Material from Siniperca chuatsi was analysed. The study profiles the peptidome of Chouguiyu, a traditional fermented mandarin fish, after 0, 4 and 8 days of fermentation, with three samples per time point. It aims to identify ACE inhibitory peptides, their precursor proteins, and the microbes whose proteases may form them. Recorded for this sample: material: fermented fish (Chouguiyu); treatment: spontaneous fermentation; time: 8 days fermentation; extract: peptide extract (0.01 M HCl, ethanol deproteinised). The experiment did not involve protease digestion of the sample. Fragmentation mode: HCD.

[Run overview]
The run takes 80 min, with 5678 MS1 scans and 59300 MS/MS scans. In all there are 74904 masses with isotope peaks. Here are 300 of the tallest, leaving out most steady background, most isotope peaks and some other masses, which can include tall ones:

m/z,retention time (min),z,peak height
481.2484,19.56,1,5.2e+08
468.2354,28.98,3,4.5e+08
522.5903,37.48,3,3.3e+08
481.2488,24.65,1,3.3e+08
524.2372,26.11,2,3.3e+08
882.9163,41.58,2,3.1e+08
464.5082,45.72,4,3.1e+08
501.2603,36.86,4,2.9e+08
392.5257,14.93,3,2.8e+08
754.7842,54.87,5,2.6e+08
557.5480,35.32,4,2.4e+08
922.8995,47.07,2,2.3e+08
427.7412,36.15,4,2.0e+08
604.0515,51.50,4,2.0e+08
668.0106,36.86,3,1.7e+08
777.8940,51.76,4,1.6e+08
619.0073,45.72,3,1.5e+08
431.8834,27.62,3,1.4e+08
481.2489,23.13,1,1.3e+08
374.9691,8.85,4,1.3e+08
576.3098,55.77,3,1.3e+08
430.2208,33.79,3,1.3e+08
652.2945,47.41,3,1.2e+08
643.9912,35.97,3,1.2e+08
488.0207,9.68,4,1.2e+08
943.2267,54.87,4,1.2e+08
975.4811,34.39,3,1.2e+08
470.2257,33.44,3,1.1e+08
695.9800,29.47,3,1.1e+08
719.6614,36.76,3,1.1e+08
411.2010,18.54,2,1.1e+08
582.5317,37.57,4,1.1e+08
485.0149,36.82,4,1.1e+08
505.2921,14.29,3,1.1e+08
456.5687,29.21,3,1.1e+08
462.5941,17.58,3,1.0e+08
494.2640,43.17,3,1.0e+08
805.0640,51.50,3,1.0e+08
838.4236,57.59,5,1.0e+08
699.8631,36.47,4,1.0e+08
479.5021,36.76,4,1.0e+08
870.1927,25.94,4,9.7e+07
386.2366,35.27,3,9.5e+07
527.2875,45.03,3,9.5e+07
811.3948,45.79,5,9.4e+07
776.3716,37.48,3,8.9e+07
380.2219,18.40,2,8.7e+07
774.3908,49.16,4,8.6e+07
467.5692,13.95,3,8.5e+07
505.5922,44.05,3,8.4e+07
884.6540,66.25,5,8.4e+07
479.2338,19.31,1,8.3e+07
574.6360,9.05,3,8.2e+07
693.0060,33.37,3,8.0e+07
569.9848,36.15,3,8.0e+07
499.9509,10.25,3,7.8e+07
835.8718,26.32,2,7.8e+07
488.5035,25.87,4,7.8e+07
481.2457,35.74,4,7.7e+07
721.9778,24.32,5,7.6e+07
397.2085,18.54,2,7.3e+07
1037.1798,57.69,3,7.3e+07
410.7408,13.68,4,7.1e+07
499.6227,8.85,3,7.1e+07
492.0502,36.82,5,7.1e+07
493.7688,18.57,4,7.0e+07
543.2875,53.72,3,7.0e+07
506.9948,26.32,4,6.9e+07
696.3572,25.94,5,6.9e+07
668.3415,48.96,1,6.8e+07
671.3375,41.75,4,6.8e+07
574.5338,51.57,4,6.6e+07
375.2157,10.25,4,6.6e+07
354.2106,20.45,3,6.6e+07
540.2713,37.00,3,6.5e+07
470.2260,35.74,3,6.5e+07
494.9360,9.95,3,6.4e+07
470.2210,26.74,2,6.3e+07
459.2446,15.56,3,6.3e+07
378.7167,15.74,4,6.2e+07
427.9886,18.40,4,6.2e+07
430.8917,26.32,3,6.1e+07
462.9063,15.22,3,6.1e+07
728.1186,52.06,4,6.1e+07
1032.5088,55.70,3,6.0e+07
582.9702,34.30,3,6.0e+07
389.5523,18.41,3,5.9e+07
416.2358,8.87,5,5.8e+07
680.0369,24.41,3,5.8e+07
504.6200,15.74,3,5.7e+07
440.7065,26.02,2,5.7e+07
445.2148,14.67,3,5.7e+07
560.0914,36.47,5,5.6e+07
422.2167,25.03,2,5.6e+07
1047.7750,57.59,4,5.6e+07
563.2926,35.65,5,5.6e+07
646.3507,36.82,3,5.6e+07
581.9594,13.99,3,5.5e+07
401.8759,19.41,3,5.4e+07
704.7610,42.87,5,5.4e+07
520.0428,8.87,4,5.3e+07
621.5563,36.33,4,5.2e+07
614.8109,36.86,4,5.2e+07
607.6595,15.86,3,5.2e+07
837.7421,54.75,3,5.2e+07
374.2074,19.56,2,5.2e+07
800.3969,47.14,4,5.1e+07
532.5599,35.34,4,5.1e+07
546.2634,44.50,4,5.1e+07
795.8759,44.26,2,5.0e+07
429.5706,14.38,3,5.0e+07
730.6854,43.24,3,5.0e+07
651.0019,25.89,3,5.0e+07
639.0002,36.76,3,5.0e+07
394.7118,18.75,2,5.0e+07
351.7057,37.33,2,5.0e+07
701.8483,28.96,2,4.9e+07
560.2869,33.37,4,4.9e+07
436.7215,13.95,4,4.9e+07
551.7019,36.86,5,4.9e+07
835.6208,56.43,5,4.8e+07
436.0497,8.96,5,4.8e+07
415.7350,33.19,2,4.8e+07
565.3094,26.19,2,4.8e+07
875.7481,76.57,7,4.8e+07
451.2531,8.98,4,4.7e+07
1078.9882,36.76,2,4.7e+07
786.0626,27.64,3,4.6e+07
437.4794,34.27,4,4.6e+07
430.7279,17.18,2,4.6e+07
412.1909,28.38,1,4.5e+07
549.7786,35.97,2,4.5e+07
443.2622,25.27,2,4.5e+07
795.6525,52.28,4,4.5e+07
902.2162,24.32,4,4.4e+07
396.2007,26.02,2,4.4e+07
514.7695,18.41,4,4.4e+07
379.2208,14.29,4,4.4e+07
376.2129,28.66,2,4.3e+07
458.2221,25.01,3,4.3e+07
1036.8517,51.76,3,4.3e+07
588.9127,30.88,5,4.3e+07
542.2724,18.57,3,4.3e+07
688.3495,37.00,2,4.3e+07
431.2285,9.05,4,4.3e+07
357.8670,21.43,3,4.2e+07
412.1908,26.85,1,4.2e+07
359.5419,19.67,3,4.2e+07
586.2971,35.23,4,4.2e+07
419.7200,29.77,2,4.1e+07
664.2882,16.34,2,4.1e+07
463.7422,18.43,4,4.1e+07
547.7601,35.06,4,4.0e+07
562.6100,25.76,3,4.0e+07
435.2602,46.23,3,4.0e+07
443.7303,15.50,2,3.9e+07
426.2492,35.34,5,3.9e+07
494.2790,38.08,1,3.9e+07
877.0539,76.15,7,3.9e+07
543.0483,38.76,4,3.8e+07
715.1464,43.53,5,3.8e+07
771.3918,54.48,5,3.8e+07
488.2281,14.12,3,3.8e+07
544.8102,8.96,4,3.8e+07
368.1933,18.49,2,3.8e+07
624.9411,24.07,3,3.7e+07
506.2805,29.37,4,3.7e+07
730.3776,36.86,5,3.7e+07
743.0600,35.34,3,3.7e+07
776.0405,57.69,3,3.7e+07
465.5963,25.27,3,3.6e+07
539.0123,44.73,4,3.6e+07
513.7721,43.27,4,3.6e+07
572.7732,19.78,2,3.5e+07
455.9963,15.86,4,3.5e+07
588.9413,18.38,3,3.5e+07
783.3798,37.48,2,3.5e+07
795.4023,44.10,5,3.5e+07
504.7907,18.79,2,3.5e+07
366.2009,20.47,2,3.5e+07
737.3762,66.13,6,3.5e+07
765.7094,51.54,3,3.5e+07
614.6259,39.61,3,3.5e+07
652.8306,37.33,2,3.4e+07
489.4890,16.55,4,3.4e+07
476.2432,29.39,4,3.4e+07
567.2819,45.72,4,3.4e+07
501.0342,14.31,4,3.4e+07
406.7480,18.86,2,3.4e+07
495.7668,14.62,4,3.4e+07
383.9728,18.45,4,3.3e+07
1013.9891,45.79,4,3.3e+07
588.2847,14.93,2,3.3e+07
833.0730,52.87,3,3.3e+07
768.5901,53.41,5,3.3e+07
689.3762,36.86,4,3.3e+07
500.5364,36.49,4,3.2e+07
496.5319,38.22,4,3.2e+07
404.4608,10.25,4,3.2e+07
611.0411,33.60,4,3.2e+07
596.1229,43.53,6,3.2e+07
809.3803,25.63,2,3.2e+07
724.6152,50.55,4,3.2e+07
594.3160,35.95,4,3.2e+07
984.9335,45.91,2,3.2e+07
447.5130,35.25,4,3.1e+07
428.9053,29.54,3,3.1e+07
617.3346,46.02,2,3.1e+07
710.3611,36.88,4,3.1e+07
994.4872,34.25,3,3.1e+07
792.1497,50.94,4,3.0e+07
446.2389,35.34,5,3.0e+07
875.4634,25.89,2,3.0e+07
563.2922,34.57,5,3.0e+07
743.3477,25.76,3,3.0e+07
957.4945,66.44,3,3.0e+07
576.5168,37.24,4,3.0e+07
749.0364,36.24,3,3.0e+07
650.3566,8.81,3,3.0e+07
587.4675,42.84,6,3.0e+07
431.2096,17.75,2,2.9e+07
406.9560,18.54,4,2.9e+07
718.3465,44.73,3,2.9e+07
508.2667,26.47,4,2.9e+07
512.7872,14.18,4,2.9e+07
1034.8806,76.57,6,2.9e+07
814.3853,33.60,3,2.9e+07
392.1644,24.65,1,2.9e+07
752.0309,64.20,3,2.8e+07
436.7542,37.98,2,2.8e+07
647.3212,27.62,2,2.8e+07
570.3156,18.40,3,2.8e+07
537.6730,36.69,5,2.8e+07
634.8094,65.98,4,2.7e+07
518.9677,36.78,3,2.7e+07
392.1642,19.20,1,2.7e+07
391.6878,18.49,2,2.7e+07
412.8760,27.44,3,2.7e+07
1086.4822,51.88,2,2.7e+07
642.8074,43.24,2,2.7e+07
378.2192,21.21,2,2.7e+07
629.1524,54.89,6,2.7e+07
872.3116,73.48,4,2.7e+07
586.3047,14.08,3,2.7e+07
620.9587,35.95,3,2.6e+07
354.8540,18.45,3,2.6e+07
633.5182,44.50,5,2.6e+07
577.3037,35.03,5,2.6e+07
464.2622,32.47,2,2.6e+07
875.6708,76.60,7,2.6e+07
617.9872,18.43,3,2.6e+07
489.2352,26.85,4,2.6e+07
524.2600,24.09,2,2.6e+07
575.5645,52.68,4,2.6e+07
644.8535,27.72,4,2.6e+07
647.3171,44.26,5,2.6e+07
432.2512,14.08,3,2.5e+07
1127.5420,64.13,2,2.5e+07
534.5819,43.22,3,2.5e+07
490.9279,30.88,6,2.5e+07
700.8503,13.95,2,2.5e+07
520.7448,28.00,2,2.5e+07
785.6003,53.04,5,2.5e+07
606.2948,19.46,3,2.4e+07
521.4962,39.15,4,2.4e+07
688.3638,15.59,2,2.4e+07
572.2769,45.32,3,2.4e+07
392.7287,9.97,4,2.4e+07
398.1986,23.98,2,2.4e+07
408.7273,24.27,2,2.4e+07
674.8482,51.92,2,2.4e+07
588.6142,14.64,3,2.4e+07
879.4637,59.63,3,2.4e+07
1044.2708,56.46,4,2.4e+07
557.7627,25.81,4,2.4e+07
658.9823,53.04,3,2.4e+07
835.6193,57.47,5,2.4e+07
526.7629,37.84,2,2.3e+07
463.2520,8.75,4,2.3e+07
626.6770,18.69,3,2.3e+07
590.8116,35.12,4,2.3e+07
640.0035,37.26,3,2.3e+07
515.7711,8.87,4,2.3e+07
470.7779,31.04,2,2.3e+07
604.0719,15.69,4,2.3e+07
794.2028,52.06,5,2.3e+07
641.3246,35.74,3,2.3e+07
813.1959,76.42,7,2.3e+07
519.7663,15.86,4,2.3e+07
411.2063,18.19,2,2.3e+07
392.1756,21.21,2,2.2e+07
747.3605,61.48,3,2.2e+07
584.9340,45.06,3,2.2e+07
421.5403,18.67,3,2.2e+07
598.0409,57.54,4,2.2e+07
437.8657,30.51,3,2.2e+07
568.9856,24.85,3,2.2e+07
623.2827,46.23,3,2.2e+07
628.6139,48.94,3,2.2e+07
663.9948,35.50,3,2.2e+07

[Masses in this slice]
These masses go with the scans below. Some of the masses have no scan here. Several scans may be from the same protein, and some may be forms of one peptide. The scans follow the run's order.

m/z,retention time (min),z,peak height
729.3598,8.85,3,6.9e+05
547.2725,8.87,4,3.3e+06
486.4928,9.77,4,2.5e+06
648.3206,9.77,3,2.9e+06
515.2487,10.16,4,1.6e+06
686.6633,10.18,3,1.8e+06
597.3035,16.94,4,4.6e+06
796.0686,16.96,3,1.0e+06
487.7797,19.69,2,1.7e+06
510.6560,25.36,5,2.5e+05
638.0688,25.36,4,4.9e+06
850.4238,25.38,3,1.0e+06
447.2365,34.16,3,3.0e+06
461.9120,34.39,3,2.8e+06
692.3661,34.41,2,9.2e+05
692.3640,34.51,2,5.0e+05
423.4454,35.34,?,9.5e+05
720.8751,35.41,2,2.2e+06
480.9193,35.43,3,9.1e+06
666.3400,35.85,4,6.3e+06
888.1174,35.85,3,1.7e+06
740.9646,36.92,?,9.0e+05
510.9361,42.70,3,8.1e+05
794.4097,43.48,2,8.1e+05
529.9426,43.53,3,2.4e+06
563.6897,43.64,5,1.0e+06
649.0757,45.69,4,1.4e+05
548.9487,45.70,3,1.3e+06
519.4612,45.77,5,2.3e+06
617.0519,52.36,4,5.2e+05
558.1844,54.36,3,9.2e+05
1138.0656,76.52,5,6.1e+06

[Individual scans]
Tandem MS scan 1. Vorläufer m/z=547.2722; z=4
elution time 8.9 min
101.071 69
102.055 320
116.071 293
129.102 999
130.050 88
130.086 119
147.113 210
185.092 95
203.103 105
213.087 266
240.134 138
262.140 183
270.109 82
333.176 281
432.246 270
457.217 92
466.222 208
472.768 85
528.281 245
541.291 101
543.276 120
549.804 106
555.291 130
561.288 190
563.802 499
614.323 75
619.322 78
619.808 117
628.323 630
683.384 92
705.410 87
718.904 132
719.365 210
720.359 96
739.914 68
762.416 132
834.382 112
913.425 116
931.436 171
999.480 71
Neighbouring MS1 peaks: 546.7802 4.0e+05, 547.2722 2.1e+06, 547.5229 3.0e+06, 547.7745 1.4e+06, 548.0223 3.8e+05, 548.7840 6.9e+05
ID: KQKQREEQAEPDGTEVADK
Est. probability: 0.99
Protein: Fast skeletal muscle myosin heavy chain isoform 3 (G0YU50, Siniperca chuatsi)
Peak annotations: {"immonium Q": 101.071, "immonium E": 102.055, "y1-H2O": 129.102, "y1-NH3": 130.086, "y1": 147.113, "int(PD-CO)": 185.092, "int(PD)": 213.087, "b2-NH3": 240.134, "y2": 262.140, "int(PDG)": 270.109, "y3": 333.176, "y4": 432.246, "y9-H2O++": 457.217, "y9++": 466.222, "b8++": 528.281, "y5-H2O": 543.276, "b9-NH3++": 555.291, "y5": 561.288, "b9++": 563.802, "b10-H2O++": 619.322, "b10-NH3++": 619.808, "b10++": 628.323, "y8": 834.382, "y9-H2O": 913.425, "y9": 931.436}

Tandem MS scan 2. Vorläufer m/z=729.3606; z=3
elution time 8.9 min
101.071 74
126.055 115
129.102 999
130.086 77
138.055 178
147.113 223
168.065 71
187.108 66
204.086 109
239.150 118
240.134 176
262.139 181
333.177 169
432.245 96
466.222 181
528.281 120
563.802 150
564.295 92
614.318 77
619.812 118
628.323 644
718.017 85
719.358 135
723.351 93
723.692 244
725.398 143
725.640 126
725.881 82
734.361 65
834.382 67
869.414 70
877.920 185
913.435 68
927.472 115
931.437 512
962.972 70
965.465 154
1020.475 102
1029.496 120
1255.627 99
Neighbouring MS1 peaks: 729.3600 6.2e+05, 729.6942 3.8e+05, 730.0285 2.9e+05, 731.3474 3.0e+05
Same neutral mass as scan 1, at another charge and at about the same time. The peaks in common include scan 1's b10++, y1, y2, y3, y4, y8, y9 and y9++.
ID: KQKQREEQAEPDGTEVADK
Est. probability: 0.99
Protein: Fast skeletal muscle myosin heavy chain isoform 3 (G0YU50, Siniperca chuatsi)
Peak annotations: {"immonium Q": 101.071, "y1-H2O": 129.102, "y1-NH3": 130.086, "y1": 147.113, "b2-H2O": 239.150, "b2-NH3": 240.134, "y2": 262.139, "y3": 333.177, "y4": 432.245, "y9++": 466.222, "b8++": 528.281, "b9++": 563.802, "b10-NH3++": 619.812, "b10++": 628.323, "y7": 719.358, "precursor-H2O+++": 723.351, "precursor-NH3+++": 723.692, "b12++": 734.361, "y8": 834.382, "b15-NH3++": 869.414, "b15++": 877.920, "y9": 931.437, "b17++": 962.972, "y17++": 965.465, "y18++": 1029.496}

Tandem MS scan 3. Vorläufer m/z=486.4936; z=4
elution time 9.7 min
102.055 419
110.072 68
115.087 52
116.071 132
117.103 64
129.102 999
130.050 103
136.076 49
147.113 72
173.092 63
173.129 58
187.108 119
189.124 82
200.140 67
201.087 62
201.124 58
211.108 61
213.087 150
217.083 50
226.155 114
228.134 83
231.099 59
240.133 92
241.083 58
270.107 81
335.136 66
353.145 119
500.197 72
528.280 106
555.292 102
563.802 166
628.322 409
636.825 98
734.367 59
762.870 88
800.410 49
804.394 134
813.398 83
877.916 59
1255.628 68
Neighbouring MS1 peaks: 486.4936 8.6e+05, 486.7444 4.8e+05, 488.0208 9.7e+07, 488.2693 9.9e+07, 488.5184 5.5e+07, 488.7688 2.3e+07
Compared with scan 1, the neutral mass is about 243.11 Da lighter. Recurring here: that scan's b8++, b9++ and b10++.
ID: KQKQREEQAEPDGTEVA
Est. probability: 0.90
Protein: Fast skeletal muscle myosin heavy chain isoform 3 (G0YU50, Siniperca chuatsi)
Peak annotations: {"immonium E": 102.055, "y2": 189.124, "b2-NH3": 240.133, "int(PDG)": 270.107, "int(PDGTE)": 500.197, "b8++": 528.280, "b9-NH3++": 555.292, "b9++": 563.802, "b10++": 628.322, "b12++": 734.367, "b13++": 762.870, "b14-H2O++": 804.394, "b14++": 813.398, "b15++": 877.916, "b10": 1255.628}

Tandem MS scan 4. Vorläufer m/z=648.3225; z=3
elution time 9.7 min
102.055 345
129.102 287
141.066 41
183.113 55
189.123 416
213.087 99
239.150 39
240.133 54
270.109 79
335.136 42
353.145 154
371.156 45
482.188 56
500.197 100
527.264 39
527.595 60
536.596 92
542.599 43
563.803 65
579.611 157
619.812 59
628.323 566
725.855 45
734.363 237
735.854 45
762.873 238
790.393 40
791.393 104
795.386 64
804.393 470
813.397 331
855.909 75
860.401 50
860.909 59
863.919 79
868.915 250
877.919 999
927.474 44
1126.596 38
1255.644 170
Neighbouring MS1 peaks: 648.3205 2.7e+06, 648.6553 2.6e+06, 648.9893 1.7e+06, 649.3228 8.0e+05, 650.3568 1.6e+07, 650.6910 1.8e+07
Same neutral mass as scan 3, at another charge and at about the same time. Recurring here: scan 3's b9++, b10, b10++, b12++, b13++, b14++, b15++ and y2.
ID: KQKQREEQAEPDGTEVA
Est. probability: 0.90
Protein: Fast skeletal muscle myosin heavy chain isoform 3 (G0YU50, Siniperca chuatsi)
Peak annotations: {"immonium E": 102.055, "y2": 189.123, "int(PD)": 213.087, "b2-H2O": 239.150, "b2-NH3": 240.133, "int(PDG)": 270.109, "int(PDGT)": 371.156, "int(PDGTE)": 500.197, "b9++": 563.803, "b10-NH3++": 619.812, "b10++": 628.323, "b12-NH3++": 725.855, "b12++": 734.363, "b13++": 762.873, "b14-H2O++": 804.393, "b14++": 813.397, "b15-H2O++": 868.915, "b15++": 877.919, "b9": 1126.596, "b10": 1255.644}

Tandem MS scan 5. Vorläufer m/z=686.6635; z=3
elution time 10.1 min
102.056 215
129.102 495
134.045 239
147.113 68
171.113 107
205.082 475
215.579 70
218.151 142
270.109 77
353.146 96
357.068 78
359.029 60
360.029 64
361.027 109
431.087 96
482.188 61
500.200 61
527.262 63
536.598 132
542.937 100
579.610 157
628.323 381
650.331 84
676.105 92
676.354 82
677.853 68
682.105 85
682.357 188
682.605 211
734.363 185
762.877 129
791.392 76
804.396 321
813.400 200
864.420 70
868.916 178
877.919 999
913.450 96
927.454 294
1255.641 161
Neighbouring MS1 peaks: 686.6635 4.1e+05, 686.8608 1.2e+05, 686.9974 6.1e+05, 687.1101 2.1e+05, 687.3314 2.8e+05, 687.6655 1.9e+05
Against scan 4, the neutral mass is about 115.02 Da heavier. Shared peaks include scan 4's b10, b10++, b12++, b13++, b14++ and b15++.
ID: KQKQREEQAEPDGTEVAD
Est. probability: 0.90
Protein: Fast skeletal muscle myosin heavy chain isoform 3 (G0YU50, Siniperca chuatsi)
Peak annotations: {"immonium E": 102.056, "y1": 134.045, "int(VA)": 171.113, "y2": 205.082, "int(PDG)": 270.109, "int(PDGTE)": 500.200, "b10++": 628.323, "b12++": 734.363, "b13++": 762.877, "b14-H2O++": 804.396, "b14++": 813.400, "b15-H2O++": 868.916, "b15++": 877.919, "b16++": 927.454, "b10": 1255.641}

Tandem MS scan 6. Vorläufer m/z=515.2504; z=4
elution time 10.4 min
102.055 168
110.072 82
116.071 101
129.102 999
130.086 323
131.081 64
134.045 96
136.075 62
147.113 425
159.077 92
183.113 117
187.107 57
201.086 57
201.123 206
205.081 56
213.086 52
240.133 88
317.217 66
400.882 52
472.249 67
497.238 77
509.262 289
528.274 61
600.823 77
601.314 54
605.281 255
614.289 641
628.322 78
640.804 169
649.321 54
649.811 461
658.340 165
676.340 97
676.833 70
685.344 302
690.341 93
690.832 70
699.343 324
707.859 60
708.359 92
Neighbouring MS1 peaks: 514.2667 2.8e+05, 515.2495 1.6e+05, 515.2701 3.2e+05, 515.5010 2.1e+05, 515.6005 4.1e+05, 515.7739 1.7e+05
ID: none found

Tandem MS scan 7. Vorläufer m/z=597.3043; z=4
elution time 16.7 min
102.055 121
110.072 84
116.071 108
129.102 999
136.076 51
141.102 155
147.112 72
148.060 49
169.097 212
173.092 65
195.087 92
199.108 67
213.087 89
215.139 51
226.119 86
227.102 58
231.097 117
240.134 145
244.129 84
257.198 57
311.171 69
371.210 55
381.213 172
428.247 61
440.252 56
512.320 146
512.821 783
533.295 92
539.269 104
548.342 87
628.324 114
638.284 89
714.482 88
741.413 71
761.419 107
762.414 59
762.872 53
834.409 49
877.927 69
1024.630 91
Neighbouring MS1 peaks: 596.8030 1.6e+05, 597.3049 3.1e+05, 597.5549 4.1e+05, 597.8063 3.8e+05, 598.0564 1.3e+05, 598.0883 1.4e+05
Compared with scan 2, the neutral mass is about 200.13 Da heavier. Shared peaks include that scan's b10++ and b15++. Moved by the same mass: scan 2's y3 to 533.295 (y5 here).
ID: KQKQREEQAEPDGTEVADKIS
Est. probability: 0.90
Protein: Fast skeletal muscle myosin heavy chain isoform 3 (G0YU50, Siniperca chuatsi)
Peak annotations: {"immonium E": 102.055, "b2-NH3": 240.134, "y7++": 381.213, "y5": 533.295, "b10++": 628.324, "b13++": 762.872, "b15++": 877.927}

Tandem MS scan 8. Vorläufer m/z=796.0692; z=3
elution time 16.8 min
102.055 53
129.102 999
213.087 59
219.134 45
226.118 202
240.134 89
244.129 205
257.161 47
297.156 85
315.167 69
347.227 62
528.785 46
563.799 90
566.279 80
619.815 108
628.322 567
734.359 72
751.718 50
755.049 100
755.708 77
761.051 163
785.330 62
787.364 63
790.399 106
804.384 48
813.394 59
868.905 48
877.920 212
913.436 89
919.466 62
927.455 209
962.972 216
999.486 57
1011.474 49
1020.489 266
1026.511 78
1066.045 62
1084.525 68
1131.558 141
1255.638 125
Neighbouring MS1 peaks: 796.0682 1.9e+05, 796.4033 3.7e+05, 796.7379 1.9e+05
Relative to scan 2, the neutral mass is about 200.13 Da heavier. Recurring here: that scan's b9++, b10++, b12++, b15++ and b17++. Shifted by that mass, divided by the ion's charge: that scan's y7 to 919.466 (y9 here), y9 to 1131.558 (y11 here), y9++ to 566.279 (y11++ here).
ID: KQKQREEQAEPDGTEVADKIS
Est. probability: 0.99
Protein: Fast skeletal muscle myosin heavy chain isoform 3 (G0YU50, Siniperca chuatsi)
Peak annotations: {"immonium E": 102.055, "int(PD)": 213.087, "y2": 219.134, "b2-NH3": 240.134, "int(DK)": 244.129, "b2": 257.161, "int(ADK)": 315.167, "y3": 347.227, "b9++": 563.799, "y11++": 566.279, "b10-NH3++": 619.815, "b10++": 628.322, "b12++": 734.359, "precursor-NH3+++": 790.399, "b14-H2O++": 804.384, "b14++": 813.394, "b15-H2O++": 868.905, "b15++": 877.920, "y9": 919.466, "b16++": 927.455, "b17++": 962.972, "b18-H2O++": 1011.474, "b18++": 1020.489, "b19++": 1084.525, "y11": 1131.558, "b10": 1255.638}

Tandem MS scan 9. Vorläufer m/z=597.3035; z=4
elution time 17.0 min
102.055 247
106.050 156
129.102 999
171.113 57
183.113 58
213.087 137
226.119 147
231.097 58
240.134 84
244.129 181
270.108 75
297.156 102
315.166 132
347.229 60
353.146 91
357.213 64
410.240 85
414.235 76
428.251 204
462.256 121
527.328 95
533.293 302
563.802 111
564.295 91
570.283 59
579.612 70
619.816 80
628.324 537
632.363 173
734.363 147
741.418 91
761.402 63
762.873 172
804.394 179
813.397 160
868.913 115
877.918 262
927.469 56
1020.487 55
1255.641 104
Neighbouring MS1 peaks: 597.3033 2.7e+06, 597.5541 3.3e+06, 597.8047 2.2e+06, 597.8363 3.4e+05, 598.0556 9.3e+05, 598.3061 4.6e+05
Same neutral mass as scan 8, at another charge and at about the same time. The peaks in common include that scan's b9++, b10, b10++, b12++, b14++, b15++, b18++ and y3.
ID: KQKQREEQAEPDGTEVADKIS
Est. probability: 0.99
Protein: Fast skeletal muscle myosin heavy chain isoform 3 (G0YU50, Siniperca chuatsi)
Peak annotations: {"immonium E": 102.055, "y1": 106.050, "int(VA)": 171.113, "int(PD)": 213.087, "int(TE)": 231.097, "b2-NH3": 240.134, "int(DK)": 244.129, "int(PDG)": 270.108, "int(ADK)": 315.166, "y3": 347.229, "int(DKI)": 357.213, "int(VADK)": 414.235, "int(ADKI)": 428.251, "y4": 462.256, "y5": 533.293, "b9++": 563.802, "b10-NH3++": 619.816, "b10++": 628.324, "y6": 632.363, "b12++": 734.363, "y7": 761.402, "b13++": 762.873, "b14-H2O++": 804.394, "b14++": 813.397, "b15-H2O++": 868.913, "b15++": 877.918, "b18++": 1020.487, "b10": 1255.641}

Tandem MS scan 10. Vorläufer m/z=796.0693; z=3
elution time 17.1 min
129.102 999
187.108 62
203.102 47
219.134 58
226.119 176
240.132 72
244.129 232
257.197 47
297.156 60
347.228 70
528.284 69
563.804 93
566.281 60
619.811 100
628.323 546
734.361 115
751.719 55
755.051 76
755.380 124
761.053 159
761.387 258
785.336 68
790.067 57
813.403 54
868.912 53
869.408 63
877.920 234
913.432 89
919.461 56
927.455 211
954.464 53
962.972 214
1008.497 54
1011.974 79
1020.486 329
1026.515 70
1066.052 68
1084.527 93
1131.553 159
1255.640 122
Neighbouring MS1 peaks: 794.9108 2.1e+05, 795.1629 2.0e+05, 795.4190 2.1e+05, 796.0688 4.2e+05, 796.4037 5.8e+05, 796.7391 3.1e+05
Same precursor as scan 8 and at about the same time. Shared peaks include that scan's b16++, b17++, b18++, b19++, y2, y3, y11 and y11++.
ID: KQKQREEQAEPDGTEVADKIS
Est. probability: 0.99
Protein: Fast skeletal muscle myosin heavy chain isoform 3 (G0YU50, Siniperca chuatsi)
Peak annotations: {"y2": 219.134, "b2-NH3": 240.132, "int(DK)": 244.129, "y3": 347.228, "b8++": 528.284, "b9++": 563.804, "y11++": 566.281, "b10-NH3++": 619.811, "b10++": 628.323, "b12++": 734.361, "precursor-H2O+++": 790.067, "b14++": 813.403, "b15-H2O++": 868.912, "b15-NH3++": 869.408, "b15++": 877.920, "b16++": 927.455, "b17-NH3++": 954.464, "b17++": 962.972, "b18-NH3++": 1011.974, "b18++": 1020.486, "b19++": 1084.527, "y11": 1131.553, "b10": 1255.640}

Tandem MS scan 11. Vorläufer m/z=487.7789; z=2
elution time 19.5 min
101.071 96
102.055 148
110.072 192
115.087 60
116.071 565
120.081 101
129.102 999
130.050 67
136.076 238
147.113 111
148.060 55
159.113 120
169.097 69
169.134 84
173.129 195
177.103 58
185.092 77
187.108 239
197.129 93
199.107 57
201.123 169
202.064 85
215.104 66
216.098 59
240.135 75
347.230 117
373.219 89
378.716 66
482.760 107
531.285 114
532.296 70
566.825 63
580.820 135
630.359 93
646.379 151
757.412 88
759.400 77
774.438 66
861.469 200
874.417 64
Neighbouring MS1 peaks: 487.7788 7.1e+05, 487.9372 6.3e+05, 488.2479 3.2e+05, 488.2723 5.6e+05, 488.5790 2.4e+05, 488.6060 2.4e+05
ID: ISQGEITVK
Est. probability: 0.95
Protein: Fast skeletal muscle myosin heavy chain isoform 3 (G0YU50, Siniperca chuatsi)
Peak annotations: {"immonium Q": 101.071, "immonium E": 102.055, "y1-H2O": 129.102, "y1": 147.113, "a2": 173.129, "b2": 201.123, "y3": 347.230, "y7-H2O++": 378.716, "y6": 646.379, "y7-NH3": 757.412, "y7": 774.438, "y8": 861.469}

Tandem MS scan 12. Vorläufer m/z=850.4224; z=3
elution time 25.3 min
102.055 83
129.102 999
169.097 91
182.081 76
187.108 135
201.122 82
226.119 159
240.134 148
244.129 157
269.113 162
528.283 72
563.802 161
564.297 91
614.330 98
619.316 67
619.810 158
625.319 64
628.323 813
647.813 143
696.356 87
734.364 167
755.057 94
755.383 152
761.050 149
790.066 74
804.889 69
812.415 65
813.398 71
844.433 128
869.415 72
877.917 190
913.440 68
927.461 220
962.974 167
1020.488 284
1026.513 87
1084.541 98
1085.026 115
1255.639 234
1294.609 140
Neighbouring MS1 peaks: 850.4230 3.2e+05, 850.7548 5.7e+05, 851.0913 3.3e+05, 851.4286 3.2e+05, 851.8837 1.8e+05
Relative to scan 7, this peptide measures about 163.06 Da heavier. The peaks in common include scan 7's b10++ and b15++. Shifted by that mass: that scan's y5 to 696.356 (y6 here).
ID: KQKQREEQAEPDGTEVADKISY
Est. probability: 0.99
Protein: Fast skeletal muscle myosin heavy chain isoform 3 (G0YU50, Siniperca chuatsi)
Peak annotations: {"immonium E": 102.055, "y1": 182.081, "int(IS)": 201.122, "b2-NH3": 240.134, "int(DK)": 244.129, "y2": 269.113, "b8++": 528.283, "b9++": 563.802, "b10-H2O++": 619.316, "b10-NH3++": 619.810, "y5": 625.319, "b10++": 628.323, "y12++": 647.813, "y6": 696.356, "b12++": 734.364, "b14-NH3++": 804.889, "b14++": 813.398, "b15-NH3++": 869.415, "b15++": 877.917, "b16++": 927.461, "b17++": 962.974, "b18++": 1020.488, "b19++": 1084.541, "b10": 1255.639, "y12": 1294.609}

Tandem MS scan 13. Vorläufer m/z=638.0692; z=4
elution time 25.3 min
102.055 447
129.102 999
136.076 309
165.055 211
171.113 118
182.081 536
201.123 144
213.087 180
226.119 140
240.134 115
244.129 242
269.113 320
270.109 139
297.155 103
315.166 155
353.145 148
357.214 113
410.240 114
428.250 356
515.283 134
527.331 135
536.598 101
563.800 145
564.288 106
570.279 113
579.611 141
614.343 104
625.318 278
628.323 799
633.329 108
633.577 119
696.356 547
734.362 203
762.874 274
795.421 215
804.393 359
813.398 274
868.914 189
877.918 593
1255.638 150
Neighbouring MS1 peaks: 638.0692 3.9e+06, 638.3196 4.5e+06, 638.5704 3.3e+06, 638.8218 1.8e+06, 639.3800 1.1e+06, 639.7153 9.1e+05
Same neutral mass as scan 12, in a different charge state and at about the same time. Shared peaks include scan 12's b10++, b12++, b14++, b15++, y1, y2, y5 and y6.
ID: KQKQREEQAEPDGTEVADKISY
Est. probability: 0.90
Protein: Fast skeletal muscle myosin heavy chain isoform 3 (G0YU50, Siniperca chuatsi)
Peak annotations: {"immonium E": 102.055, "immonium Y": 136.076, "int(VA)": 171.113, "y1": 182.081, "int(IS)": 201.123, "int(PD)": 213.087, "b2-NH3": 240.134, "int(DK)": 244.129, "y2": 269.113, "int(PDG)": 270.109, "int(ADK)": 315.166, "int(DKI)": 357.214, "int(ADKI)": 428.250, "b9++": 563.800, "y5": 625.318, "b10++": 628.323, "y6": 696.356, "b12++": 734.362, "b13++": 762.874, "y7": 795.421, "b14-H2O++": 804.393, "b14++": 813.398, "b15-H2O++": 868.914, "b15++": 877.918, "b10": 1255.638}

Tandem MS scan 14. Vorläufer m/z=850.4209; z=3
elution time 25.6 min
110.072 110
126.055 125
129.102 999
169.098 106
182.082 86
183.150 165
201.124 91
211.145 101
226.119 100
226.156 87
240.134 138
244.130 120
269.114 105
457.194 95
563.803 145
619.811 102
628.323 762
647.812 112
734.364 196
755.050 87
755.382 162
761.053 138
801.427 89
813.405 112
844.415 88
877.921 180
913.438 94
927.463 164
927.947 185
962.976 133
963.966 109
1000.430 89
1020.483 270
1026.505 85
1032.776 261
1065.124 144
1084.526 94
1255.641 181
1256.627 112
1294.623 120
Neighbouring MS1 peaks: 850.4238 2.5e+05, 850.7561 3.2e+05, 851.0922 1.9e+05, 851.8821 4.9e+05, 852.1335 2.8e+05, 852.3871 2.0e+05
Same precursor as scan 12 and at about the same time. The peaks in common include scan 12's b16++, b17++, b18++, b19++, y1, y2, y12 and y12++.
ID: KQKQREEQAEPDGTEVADKISY
Est. probability: 0.99
Protein: Fast skeletal muscle myosin heavy chain isoform 3 (G0YU50, Siniperca chuatsi)
Peak annotations: {"y1": 182.082, "int(IS)": 201.124, "b2-NH3": 240.134, "int(DK)": 244.130, "y2": 269.114, "b9++": 563.803, "b10-NH3++": 619.811, "b10++": 628.323, "y12++": 647.812, "b12++": 734.364, "b14++": 813.405, "precursor-H2O+++": 844.415, "b15++": 877.921, "b16++": 927.463, "b17++": 962.976, "b18++": 1020.483, "b19++": 1084.526, "b10": 1255.641, "y12": 1294.623}

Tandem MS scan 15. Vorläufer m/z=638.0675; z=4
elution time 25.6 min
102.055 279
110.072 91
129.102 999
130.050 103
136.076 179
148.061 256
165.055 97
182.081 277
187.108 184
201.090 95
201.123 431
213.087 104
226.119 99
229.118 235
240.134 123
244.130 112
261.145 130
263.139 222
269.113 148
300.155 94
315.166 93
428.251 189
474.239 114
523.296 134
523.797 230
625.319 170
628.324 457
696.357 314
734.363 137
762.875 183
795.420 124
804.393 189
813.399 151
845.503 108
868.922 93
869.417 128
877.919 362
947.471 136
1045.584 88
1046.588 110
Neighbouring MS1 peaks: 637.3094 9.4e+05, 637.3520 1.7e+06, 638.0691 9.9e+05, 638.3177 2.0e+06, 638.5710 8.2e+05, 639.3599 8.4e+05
Same neutral mass as scan 14, at another charge and at about the same time. The peaks in common include that scan's b10++, b12++, b14++, b15++, y1 and y2.
ID: KQKQREEQAEPDGTEVADKISY
Est. probability: 0.90
Protein: Fast skeletal muscle myosin heavy chain isoform 3 (G0YU50, Siniperca chuatsi)
Peak annotations: {"immonium E": 102.055, "immonium Y": 136.076, "y1": 182.081, "b2-NH3": 240.134, "y2": 269.113, "int(EVA)": 300.155, "int(ADK)": 315.166, "int(ADKI)": 428.251, "y5": 625.319, "b10++": 628.324, "y6": 696.357, "b12++": 734.363, "b13++": 762.875, "y7": 795.420, "b14-H2O++": 804.393, "b14++": 813.399, "b15-H2O++": 868.922, "b15-H2O++ 13C": 869.417, "b15++": 877.919}

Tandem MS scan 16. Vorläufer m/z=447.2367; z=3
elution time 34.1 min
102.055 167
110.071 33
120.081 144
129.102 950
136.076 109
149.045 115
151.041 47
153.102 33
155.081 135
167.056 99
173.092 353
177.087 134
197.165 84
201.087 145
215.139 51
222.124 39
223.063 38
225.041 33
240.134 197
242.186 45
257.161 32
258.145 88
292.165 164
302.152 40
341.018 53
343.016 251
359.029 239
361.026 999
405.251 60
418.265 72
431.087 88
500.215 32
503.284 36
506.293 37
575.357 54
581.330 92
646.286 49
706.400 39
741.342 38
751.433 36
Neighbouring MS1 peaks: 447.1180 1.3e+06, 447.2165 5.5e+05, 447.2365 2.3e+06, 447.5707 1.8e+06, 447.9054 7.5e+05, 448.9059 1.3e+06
ID: AEEKMGIYKLTG
Est. probability: 0.99
Protein: Fast skeletal muscle myosin heavy chain isoform 3 (G0YU50, Siniperca chuatsi)
Peak annotations: {"immonium E": 102.055, "immonium Y": 136.076, "a2": 173.092, "y2": 177.087, "b2": 201.087, "y4": 418.265, "y5": 581.330, "b6": 646.286, "y7": 751.433}

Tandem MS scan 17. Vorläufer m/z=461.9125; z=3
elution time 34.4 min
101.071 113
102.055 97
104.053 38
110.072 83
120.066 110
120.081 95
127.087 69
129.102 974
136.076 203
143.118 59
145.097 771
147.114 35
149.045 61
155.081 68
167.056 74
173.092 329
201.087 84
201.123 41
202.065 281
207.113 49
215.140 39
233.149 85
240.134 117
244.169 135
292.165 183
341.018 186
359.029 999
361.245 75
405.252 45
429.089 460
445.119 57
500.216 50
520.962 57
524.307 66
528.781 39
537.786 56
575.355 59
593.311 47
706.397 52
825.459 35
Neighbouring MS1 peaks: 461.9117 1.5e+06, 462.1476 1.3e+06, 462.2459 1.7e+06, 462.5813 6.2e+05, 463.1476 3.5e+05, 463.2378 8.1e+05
ID: TAEEKMGIYKLT
Est. probability: 0.99
Protein: Fast skeletal muscle myosin heavy chain isoform 3 (G0YU50, Siniperca chuatsi)
Peak annotations: {"y1-H2O": 102.055, "immonium M": 104.053, "y1": 120.066, "immonium Y": 136.076, "a2": 145.097, "b2-H2O": 155.081, "b2": 173.092, "y2-H2O": 215.140, "y2": 233.149, "y3": 361.245, "int(IYK)": 405.252, "y4": 524.307, "y7": 825.459}

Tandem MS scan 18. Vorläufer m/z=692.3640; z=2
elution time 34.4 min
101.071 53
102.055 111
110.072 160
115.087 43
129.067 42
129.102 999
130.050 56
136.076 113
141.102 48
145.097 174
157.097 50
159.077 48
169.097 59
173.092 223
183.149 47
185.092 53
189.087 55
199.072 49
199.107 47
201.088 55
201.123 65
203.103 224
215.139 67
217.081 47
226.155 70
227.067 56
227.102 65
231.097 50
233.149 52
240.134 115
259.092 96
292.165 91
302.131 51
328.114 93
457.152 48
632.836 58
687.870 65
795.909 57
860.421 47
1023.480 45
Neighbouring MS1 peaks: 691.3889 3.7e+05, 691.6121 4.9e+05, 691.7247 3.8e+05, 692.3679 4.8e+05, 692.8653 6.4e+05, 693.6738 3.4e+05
ID: TAEEKMGIYKLT
Est. probability: 0.99
Protein: Fast skeletal muscle myosin heavy chain isoform 3 (G0YU50, Siniperca chuatsi)
Peak annotations: {"y1-H2O": 102.055, "immonium Y": 136.076, "a2": 145.097, "b2": 173.092, "y2-H2O": 215.139, "y2": 233.149, "b3": 302.131, "b11++": 632.836, "b8": 860.421, "b9": 1023.480}

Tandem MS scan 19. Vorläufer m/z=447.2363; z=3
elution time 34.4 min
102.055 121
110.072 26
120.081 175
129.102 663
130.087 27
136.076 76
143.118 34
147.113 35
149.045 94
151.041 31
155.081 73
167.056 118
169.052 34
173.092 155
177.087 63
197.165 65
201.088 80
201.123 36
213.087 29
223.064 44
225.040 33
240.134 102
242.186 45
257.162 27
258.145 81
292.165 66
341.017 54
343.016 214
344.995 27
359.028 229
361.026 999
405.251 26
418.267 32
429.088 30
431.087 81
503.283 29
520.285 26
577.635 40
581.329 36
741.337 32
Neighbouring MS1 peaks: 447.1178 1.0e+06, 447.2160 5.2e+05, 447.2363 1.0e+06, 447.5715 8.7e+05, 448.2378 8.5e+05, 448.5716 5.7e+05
The same precursor as scan 16 and at about the same time. Recurring here: that scan's b2, y2, y4 and y5.
ID: AEEKMGIYKLTG
Est. probability: 0.90
Protein: Fast skeletal muscle myosin heavy chain isoform 3 (G0YU50, Siniperca chuatsi)
Peak annotations: {"immonium E": 102.055, "immonium Y": 136.076, "a2": 173.092, "y2": 177.087, "b2": 201.088, "y4-NH3++": 201.123, "y4": 418.267, "y5": 581.329}

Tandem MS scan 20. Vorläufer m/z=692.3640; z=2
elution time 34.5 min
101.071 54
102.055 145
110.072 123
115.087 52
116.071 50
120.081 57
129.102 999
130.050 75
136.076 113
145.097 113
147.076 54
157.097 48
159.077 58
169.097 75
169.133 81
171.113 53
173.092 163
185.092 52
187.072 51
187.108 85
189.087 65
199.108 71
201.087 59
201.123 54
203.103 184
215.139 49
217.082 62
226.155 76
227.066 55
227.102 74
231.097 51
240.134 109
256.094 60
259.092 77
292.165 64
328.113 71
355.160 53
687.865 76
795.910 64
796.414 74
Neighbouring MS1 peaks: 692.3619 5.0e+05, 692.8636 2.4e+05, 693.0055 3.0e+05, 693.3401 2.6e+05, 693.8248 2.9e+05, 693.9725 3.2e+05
ID: TAEEKMGIYKLT
Est. probability: 0.60
Other contenders: none of these (0.40)
Protein: Fast skeletal muscle myosin heavy chain isoform 3 (G0YU50, Siniperca chuatsi), if the peptide is right
Peak annotations: {"y1-H2O": 102.055, "immonium Y": 136.076, "a2": 145.097, "b2": 173.092, "y2-H2O": 215.139}

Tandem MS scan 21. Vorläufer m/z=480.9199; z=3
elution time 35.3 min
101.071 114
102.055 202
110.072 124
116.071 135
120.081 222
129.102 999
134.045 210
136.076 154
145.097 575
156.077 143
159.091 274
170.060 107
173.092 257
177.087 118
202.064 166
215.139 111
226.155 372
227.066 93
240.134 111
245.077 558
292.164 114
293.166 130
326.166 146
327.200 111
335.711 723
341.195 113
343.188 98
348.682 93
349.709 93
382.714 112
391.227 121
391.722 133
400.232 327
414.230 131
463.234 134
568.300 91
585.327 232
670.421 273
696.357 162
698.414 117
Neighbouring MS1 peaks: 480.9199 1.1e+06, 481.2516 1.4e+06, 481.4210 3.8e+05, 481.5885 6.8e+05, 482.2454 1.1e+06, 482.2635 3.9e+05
ID: TAEEKMGIYKLTG
Est. probability: 0.60
Other contenders: none of these (0.40)
Protein: Fast skeletal muscle myosin heavy chain isoform 3 (G0YU50, Siniperca chuatsi), if the peptide is right
Peak annotations: {"immonium E": 102.055, "immonium Y": 136.076, "a2": 145.097, "b2": 173.092, "y2": 177.087}

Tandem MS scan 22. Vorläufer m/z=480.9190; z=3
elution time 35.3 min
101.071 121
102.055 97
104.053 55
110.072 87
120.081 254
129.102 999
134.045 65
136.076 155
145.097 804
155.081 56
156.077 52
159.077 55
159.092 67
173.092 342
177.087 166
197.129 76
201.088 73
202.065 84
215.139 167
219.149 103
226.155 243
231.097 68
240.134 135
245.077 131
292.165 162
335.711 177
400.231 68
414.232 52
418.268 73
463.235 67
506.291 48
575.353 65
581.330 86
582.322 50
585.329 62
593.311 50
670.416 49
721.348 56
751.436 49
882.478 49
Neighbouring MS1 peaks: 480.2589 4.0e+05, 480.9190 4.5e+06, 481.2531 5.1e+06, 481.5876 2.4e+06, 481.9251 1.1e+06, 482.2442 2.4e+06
Against scan 17, the neutral mass is about 57.02 Da heavier. Shared peaks include scan 17's b2. Shifted by that mass: that scan's y1 to 177.087 (y2 here), y3 to 418.268 (y4 here), y4 to 581.330 (y5 here), y7 to 882.478 (y8 here).
ID: TAEEKMGIYKLTG
Est. probability: 0.99
Protein: Fast skeletal muscle myosin heavy chain isoform 3 (G0YU50, Siniperca chuatsi)
Peak annotations: {"immonium E": 102.055, "immonium M": 104.053, "immonium Y": 136.076, "a2": 145.097, "b2-H2O": 155.081, "y2-H2O": 159.077, "b2": 173.092, "y2": 177.087, "y4": 418.268, "y5": 581.330, "y7": 751.436, "y8": 882.478}

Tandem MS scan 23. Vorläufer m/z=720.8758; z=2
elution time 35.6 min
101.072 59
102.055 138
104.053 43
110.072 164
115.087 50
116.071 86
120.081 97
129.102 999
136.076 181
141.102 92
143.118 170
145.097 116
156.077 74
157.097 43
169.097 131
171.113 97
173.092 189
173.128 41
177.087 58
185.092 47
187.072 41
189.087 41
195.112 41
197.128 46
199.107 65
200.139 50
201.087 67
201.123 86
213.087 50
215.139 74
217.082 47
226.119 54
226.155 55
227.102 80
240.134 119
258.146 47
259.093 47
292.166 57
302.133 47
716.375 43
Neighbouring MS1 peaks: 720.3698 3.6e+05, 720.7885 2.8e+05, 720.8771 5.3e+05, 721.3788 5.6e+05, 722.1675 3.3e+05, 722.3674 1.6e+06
ID: TAEEKMGIYKLTG
Est. probability: 0.90
Protein: Fast skeletal muscle myosin heavy chain isoform 3 (G0YU50, Siniperca chuatsi)
Peak annotations: {"immonium E": 102.055, "immonium M": 104.053, "immonium Y": 136.076, "a2": 145.097, "b2": 173.092, "y2": 177.087, "b3": 302.133}

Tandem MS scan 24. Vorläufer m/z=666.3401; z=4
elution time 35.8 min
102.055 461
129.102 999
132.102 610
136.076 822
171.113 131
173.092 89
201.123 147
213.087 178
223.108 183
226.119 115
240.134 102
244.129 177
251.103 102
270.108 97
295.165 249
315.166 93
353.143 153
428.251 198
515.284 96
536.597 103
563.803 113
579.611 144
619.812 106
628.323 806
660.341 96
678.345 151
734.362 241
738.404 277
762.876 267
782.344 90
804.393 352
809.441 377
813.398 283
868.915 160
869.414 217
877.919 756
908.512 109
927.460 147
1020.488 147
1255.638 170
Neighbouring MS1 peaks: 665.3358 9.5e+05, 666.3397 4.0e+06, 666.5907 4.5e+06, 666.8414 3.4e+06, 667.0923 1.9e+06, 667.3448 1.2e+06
Relative to scan 13, this peptide measures about 113.08 Da heavier. Recurring here: scan 13's b9++, b10, b10++, b12++, b13++, b14++ and b15++. Shifted by that mass: that scan's y1 to 295.165 (y2 here), y5 to 738.404 (y6 here), y6 to 809.441 (y7 here), y7 to 908.512 (y8 here).
ID: KQKQREEQAEPDGTEVADKISYL
Est. probability: 0.99
Protein: Fast skeletal muscle myosin heavy chain isoform 3 (G0YU50, Siniperca chuatsi)
Peak annotations: {"immonium E": 102.055, "y1": 132.102, "immonium Y": 136.076, "int(VA)": 171.113, "int(IS)": 201.123, "int(PD)": 213.087, "int(SY-CO)": 223.108, "b2-NH3": 240.134, "int(DK)": 244.129, "int(SY)": 251.103, "int(PDG)": 270.108, "y2": 295.165, "int(ADK)": 315.166, "int(ADKI)": 428.251, "b9++": 563.803, "b10-NH3++": 619.812, "b10++": 628.323, "b12++": 734.362, "y6": 738.404, "b13++": 762.876, "y15++": 804.393, "y7": 809.441, "b14++": 813.398, "b15-H2O++": 868.915, "b15-NH3++": 869.414, "b15++": 877.919, "y8": 908.512, "b16++": 927.460, "b18++": 1020.488, "b10": 1255.638}

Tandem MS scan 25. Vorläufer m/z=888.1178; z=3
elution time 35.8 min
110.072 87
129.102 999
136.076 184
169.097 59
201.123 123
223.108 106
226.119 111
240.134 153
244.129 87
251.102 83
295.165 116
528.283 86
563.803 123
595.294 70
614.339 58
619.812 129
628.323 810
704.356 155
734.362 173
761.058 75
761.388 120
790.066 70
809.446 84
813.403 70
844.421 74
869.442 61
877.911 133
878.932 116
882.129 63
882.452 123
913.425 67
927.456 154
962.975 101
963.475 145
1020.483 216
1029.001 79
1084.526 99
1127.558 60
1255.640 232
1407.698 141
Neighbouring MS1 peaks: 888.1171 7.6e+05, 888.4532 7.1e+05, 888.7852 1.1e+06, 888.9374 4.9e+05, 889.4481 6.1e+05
The same neutral mass as scan 24, at another charge and at about the same time. The peaks in common include scan 24's b10++, b12++, b14++, b15++, b16++, b18++, y2 and y7.
ID: KQKQREEQAEPDGTEVADKISYL
Est. probability: 0.99
Protein: Fast skeletal muscle myosin heavy chain isoform 3 (G0YU50, Siniperca chuatsi)
Peak annotations: {"immonium Y": 136.076, "int(IS)": 201.123, "int(SY-CO)": 223.108, "b2-NH3": 240.134, "int(DK)": 244.129, "int(SY)": 251.102, "y2": 295.165, "b8++": 528.283, "b9++": 563.803, "b10-NH3++": 619.812, "b10++": 628.323, "y13++": 704.356, "b12++": 734.362, "y7": 809.446, "b14++": 813.403, "b15++": 877.911, "precursor-NH3+++": 882.452, "b16++": 927.456, "b17++": 962.975, "b17++ 13C": 963.475, "b18++": 1020.483, "b19++": 1084.526, "b10": 1255.640, "y13": 1407.698}

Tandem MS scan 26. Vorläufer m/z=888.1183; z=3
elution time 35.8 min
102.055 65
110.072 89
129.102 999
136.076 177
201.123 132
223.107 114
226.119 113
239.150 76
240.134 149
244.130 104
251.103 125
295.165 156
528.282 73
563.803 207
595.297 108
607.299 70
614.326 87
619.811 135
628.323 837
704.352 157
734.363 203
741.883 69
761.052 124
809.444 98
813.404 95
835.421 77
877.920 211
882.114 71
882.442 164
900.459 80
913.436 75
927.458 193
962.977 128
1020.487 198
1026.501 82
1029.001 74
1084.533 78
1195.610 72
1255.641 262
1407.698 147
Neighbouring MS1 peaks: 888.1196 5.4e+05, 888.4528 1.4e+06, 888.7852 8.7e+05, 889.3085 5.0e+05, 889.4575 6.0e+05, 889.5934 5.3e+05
Same precursor as scan 25 and at about the same time. Recurring here: scan 25's b16++, b17++, b18++, b19++, y2, y7, y13 and y13++.
ID: KQKQREEQAEPDGTEVADKISYL
Est. probability: 0.99
Protein: Fast skeletal muscle myosin heavy chain isoform 3 (G0YU50, Siniperca chuatsi)
Peak annotations: {"immonium E": 102.055, "immonium Y": 136.076, "int(IS)": 201.123, "int(SY-CO)": 223.107, "b2-H2O": 239.150, "b2-NH3": 240.134, "int(DK)": 244.130, "int(SY)": 251.103, "y2": 295.165, "b8++": 528.282, "b9++": 563.803, "b10-NH3++": 619.811, "b10++": 628.323, "y13++": 704.352, "b12++": 734.363, "y7": 809.444, "b14++": 813.404, "b15++": 877.920, "precursor-H2O+++": 882.114, "precursor-NH3+++": 882.442, "b16++": 927.458, "b17++": 962.977, "b18++": 1020.487, "b19++": 1084.533, "y11": 1195.610, "b10": 1255.641, "y13": 1407.698}

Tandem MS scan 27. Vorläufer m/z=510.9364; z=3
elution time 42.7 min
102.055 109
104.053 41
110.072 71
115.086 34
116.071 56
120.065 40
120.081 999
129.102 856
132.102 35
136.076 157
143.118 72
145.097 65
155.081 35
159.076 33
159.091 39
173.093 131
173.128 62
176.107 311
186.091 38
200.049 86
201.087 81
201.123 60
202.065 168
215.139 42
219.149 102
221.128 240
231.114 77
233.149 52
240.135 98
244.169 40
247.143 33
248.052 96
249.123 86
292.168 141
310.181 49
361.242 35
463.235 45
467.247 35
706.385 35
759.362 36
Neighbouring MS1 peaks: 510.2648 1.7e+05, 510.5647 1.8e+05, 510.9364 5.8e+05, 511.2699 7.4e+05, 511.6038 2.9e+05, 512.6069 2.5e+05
Compared with scan 17, the neutral mass is about 147.07 Da heavier. Shared peaks include scan 17's y1, y2 and y3.
ID: FTAEEKMGIYKLT
Est. probability: 0.80
Other contenders: none of these (0.20)
Protein: Fast skeletal muscle myosin heavy chain isoform 3 (G0YU50, Siniperca chuatsi), if the peptide is right
Peak annotations: {"y1-H2O": 102.055, "immonium M": 104.053, "y1": 120.065, "immonium F": 120.081, "immonium Y": 136.076, "int(TA-CO)": 145.097, "int(TA-H2O)": 155.081, "int(TA)": 173.093, "int(AE)": 201.087, "y2-H2O": 215.139, "a2": 221.128, "b2-H2O": 231.114, "y2": 233.149, "b2": 249.123, "a3": 292.168, "y3": 361.242}

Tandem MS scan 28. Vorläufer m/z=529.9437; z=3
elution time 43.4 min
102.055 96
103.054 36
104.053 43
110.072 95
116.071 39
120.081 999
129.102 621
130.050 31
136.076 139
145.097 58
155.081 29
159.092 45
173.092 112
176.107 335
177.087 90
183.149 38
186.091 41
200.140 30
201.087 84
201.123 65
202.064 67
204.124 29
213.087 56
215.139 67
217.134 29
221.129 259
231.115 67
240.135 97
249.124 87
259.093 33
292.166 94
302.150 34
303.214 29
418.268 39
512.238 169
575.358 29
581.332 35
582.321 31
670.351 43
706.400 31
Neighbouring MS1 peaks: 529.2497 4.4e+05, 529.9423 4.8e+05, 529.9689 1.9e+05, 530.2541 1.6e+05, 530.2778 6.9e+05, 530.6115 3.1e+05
Compared with scan 22, the neutral mass is about 147.07 Da heavier. The peaks in common include scan 22's y2, y4 and y5.
ID: FTAEEKMGIYKLTG
Est. probability: 0.90
Protein: Fast skeletal muscle myosin heavy chain isoform 3 (G0YU50, Siniperca chuatsi)
Peak annotations: {"immonium E": 102.055, "immonium M": 104.053, "immonium F": 120.081, "immonium Y": 136.076, "int(TA-CO)": 145.097, "int(TA-H2O)": 155.081, "int(TA)": 173.092, "y2": 177.087, "int(AE)": 201.087, "y4-NH3++": 201.123, "int(LT)": 215.139, "a2": 221.129, "b2-H2O": 231.115, "b2": 249.124, "int(EE)": 259.093, "a3": 292.166, "b3-H2O": 302.150, "y4": 418.268, "y5": 581.332, "y12++": 670.351}

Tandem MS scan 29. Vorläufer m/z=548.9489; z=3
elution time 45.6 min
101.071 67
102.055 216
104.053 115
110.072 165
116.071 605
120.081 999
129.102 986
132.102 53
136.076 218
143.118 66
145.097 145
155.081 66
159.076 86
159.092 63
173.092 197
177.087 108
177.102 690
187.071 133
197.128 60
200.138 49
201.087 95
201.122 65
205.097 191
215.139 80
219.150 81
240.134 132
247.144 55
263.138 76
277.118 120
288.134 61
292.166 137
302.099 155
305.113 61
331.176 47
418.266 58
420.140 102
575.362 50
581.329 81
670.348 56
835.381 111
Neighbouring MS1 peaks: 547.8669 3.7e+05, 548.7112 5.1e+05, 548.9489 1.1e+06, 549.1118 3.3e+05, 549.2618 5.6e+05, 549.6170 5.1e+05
Relative to scan 28, the neutral mass is about 57.02 Da heavier. Recurring here: scan 28's y2, y4, y5 and y12++.
ID: GFTAEEKMGIYKLTG
Est. probability: 0.90
Protein: Fast skeletal muscle myosin heavy chain isoform 3 (G0YU50, Siniperca chuatsi)
Peak annotations: {"immonium E": 102.055, "immonium M": 104.053, "immonium F": 120.081, "immonium Y": 136.076, "y2-H2O": 159.076, "y2": 177.087, "a2": 177.102, "y4-NH3++": 201.122, "b2": 205.097, "b3-H2O": 288.134, "y4": 418.266, "y5": 581.329, "y12++": 670.348}

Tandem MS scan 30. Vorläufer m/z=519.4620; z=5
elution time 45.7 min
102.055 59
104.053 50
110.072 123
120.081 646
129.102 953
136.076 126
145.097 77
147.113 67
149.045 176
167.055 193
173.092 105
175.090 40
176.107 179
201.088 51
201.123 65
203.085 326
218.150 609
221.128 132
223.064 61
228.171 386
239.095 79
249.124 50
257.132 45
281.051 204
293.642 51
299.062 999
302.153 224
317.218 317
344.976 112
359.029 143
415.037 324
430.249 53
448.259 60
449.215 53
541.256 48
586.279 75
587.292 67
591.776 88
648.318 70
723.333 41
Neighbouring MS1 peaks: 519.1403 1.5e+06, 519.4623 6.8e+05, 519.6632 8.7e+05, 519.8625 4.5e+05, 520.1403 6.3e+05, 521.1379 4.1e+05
ID: FTAEEKMGIYKLTGAVMHHGNMK
Est. probability: 0.90
Protein: Fast skeletal muscle myosin heavy chain isoform 3 (G0YU50, Siniperca chuatsi)
Peak annotations: {"immonium E": 102.055, "immonium M": 104.053, "immonium H": 110.072, "immonium F": 120.081, "y1-H2O": 129.102, "immonium Y": 136.076, "y1": 147.113, "a2": 221.128, "b2": 249.124, "y5++": 293.642, "b3-H2O": 302.153, "int(KMGI)": 430.249, "y4": 449.215, "y10++": 541.256, "y5": 586.279, "y11++": 591.776, "y12++": 648.318, "y6": 723.333}

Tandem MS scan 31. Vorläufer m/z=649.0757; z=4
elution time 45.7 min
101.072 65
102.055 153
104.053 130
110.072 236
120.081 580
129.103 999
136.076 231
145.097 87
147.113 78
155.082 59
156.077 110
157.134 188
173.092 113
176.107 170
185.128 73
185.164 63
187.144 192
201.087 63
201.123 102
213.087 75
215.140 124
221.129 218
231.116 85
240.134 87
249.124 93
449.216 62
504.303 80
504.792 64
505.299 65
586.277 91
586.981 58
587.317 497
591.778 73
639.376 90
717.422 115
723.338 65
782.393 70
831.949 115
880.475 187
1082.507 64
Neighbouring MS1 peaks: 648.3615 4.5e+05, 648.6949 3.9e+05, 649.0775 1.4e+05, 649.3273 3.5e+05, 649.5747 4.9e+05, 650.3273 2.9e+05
The same neutral mass as scan 30, at another charge and at about the same time. Shared peaks include scan 30's b2, y1, y4, y5, y6 and y11++.
ID: FTAEEKMGIYKLTGAVMHHGNMK
Est. probability: 0.90
Protein: Fast skeletal muscle myosin heavy chain isoform 3 (G0YU50, Siniperca chuatsi)
Peak annotations: {"immonium E": 102.055, "immonium M": 104.053, "immonium H": 110.072, "immonium F": 120.081, "y1-H2O": 129.103, "immonium Y": 136.076, "y1": 147.113, "a2": 221.129, "b2-H2O": 231.116, "b2": 249.124, "y4": 449.216, "y5": 586.277, "y11++": 591.778, "y6": 723.338, "y21+++": 782.393}

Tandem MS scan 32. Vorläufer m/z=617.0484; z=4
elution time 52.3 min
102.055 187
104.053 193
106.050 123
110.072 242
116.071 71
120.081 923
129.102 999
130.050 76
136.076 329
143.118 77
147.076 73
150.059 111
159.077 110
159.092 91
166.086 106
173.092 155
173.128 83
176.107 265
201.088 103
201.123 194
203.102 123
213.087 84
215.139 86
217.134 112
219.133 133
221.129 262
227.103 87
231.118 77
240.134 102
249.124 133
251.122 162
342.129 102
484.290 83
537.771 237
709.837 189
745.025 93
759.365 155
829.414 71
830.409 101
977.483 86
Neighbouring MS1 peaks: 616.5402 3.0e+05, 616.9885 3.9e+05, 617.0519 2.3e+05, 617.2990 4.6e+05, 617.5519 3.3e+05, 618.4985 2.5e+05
ID: FTAEEKMGIYKLTGAVMHHGNM
Est. probability: 0.30
Other contenders: none of these (0.70)
Protein: Fast skeletal muscle myosin heavy chain isoform 3 (G0YU50, Siniperca chuatsi), if the peptide is right
Peak annotations: {"immonium E": 102.055, "immonium M": 104.053, "immonium H": 110.072, "immonium F": 120.081, "immonium Y": 136.076, "y1": 150.059, "a2": 221.129, "b2": 249.124}

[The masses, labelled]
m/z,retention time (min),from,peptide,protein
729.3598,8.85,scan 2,KQKQREEQAEPDGTEVADK,Fast skeletal muscle myosin heavy chain isoform 3 (G0YU50)
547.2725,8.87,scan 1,KQKQREEQAEPDGTEVADK,Fast skeletal muscle myosin heavy chain isoform 3 (G0YU50)
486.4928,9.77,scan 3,KQKQREEQAEPDGTEVA,Fast skeletal muscle myosin heavy chain isoform 3 (G0YU50)
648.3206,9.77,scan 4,KQKQREEQAEPDGTEVA,Fast skeletal muscle myosin heavy chain isoform 3 (G0YU50)
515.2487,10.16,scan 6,not assigned,-
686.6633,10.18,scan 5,KQKQREEQAEPDGTEVAD,Fast skeletal muscle myosin heavy chain isoform 3 (G0YU50)
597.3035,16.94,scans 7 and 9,KQKQREEQAEPDGTEVADKIS,Fast skeletal muscle myosin heavy chain isoform 3 (G0YU50)
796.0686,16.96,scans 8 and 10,KQKQREEQAEPDGTEVADKIS,Fast skeletal muscle myosin heavy chain isoform 3 (G0YU50)
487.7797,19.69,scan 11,ISQGEITVK,Fast skeletal muscle myosin heavy chain isoform 3 (G0YU50)
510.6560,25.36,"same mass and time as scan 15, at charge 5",KQKQREEQAEPDGTEVADKISY,Fast skeletal muscle myosin heavy chain isoform 3 (G0YU50)
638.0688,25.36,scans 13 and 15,KQKQREEQAEPDGTEVADKISY,Fast skeletal muscle myosin heavy chain isoform 3 (G0YU50)
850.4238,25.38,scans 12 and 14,KQKQREEQAEPDGTEVADKISY,Fast skeletal muscle myosin heavy chain isoform 3 (G0YU50)
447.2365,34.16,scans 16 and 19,AEEKMGIYKLTG,Fast skeletal muscle myosin heavy chain isoform 3 (G0YU50)
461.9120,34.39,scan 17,TAEEKMGIYKLT,Fast skeletal muscle myosin heavy chain isoform 3 (G0YU50)
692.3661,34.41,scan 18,TAEEKMGIYKLT,Fast skeletal muscle myosin heavy chain isoform 3 (G0YU50)
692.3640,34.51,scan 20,TAEEKMGIYKLT (uncertain),"Fast skeletal muscle myosin heavy chain isoform 3 (G0YU50), if the peptide is right"
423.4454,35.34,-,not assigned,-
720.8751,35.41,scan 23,TAEEKMGIYKLTG,Fast skeletal muscle myosin heavy chain isoform 3 (G0YU50)
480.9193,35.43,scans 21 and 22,TAEEKMGIYKLTG,Fast skeletal muscle myosin heavy chain isoform 3 (G0YU50)
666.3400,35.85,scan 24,KQKQREEQAEPDGTEVADKISYL,Fast skeletal muscle myosin heavy chain isoform 3 (G0YU50)
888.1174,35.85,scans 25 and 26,KQKQREEQAEPDGTEVADKISYL,Fast skeletal muscle myosin heavy chain isoform 3 (G0YU50)
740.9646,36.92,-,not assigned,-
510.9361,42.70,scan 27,FTAEEKMGIYKLT (uncertain),"Fast skeletal muscle myosin heavy chain isoform 3 (G0YU50), if the peptide is right"
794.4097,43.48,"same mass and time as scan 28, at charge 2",FTAEEKMGIYKLTG,Fast skeletal muscle myosin heavy chain isoform 3 (G0YU50)
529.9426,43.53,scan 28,FTAEEKMGIYKLTG,Fast skeletal muscle myosin heavy chain isoform 3 (G0YU50)
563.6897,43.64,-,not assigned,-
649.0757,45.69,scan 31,FTAEEKMGIYKLTGAVMHHGNMK,Fast skeletal muscle myosin heavy chain isoform 3 (G0YU50)
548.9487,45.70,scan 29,GFTAEEKMGIYKLTG,Fast skeletal muscle myosin heavy chain isoform 3 (G0YU50)
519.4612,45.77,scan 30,FTAEEKMGIYKLTGAVMHHGNMK,Fast skeletal muscle myosin heavy chain isoform 3 (G0YU50)
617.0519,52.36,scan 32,FTAEEKMGIYKLTGAVMHHGNM (only a guess),"Fast skeletal muscle myosin heavy chain isoform 3 (G0YU50), if the peptide is right"
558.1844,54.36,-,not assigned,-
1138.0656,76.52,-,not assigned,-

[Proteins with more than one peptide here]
- Scans 1, 2, 3, 4, 5, 7, 8, 9, 10, 11, 12, 13, 14, 15, 16, 17, 18, 19, 22, 23, 24, 25, 26, 28, 29, 30 and 31: 13 peptides of Fast skeletal muscle myosin heavy chain isoform 3 (G0YU50, Siniperca chuatsi). These scans cover residues 315-323, 342-365 and 367-389 of its 1937 residues. Scans 20, 21, 27 and 32 may belong here too.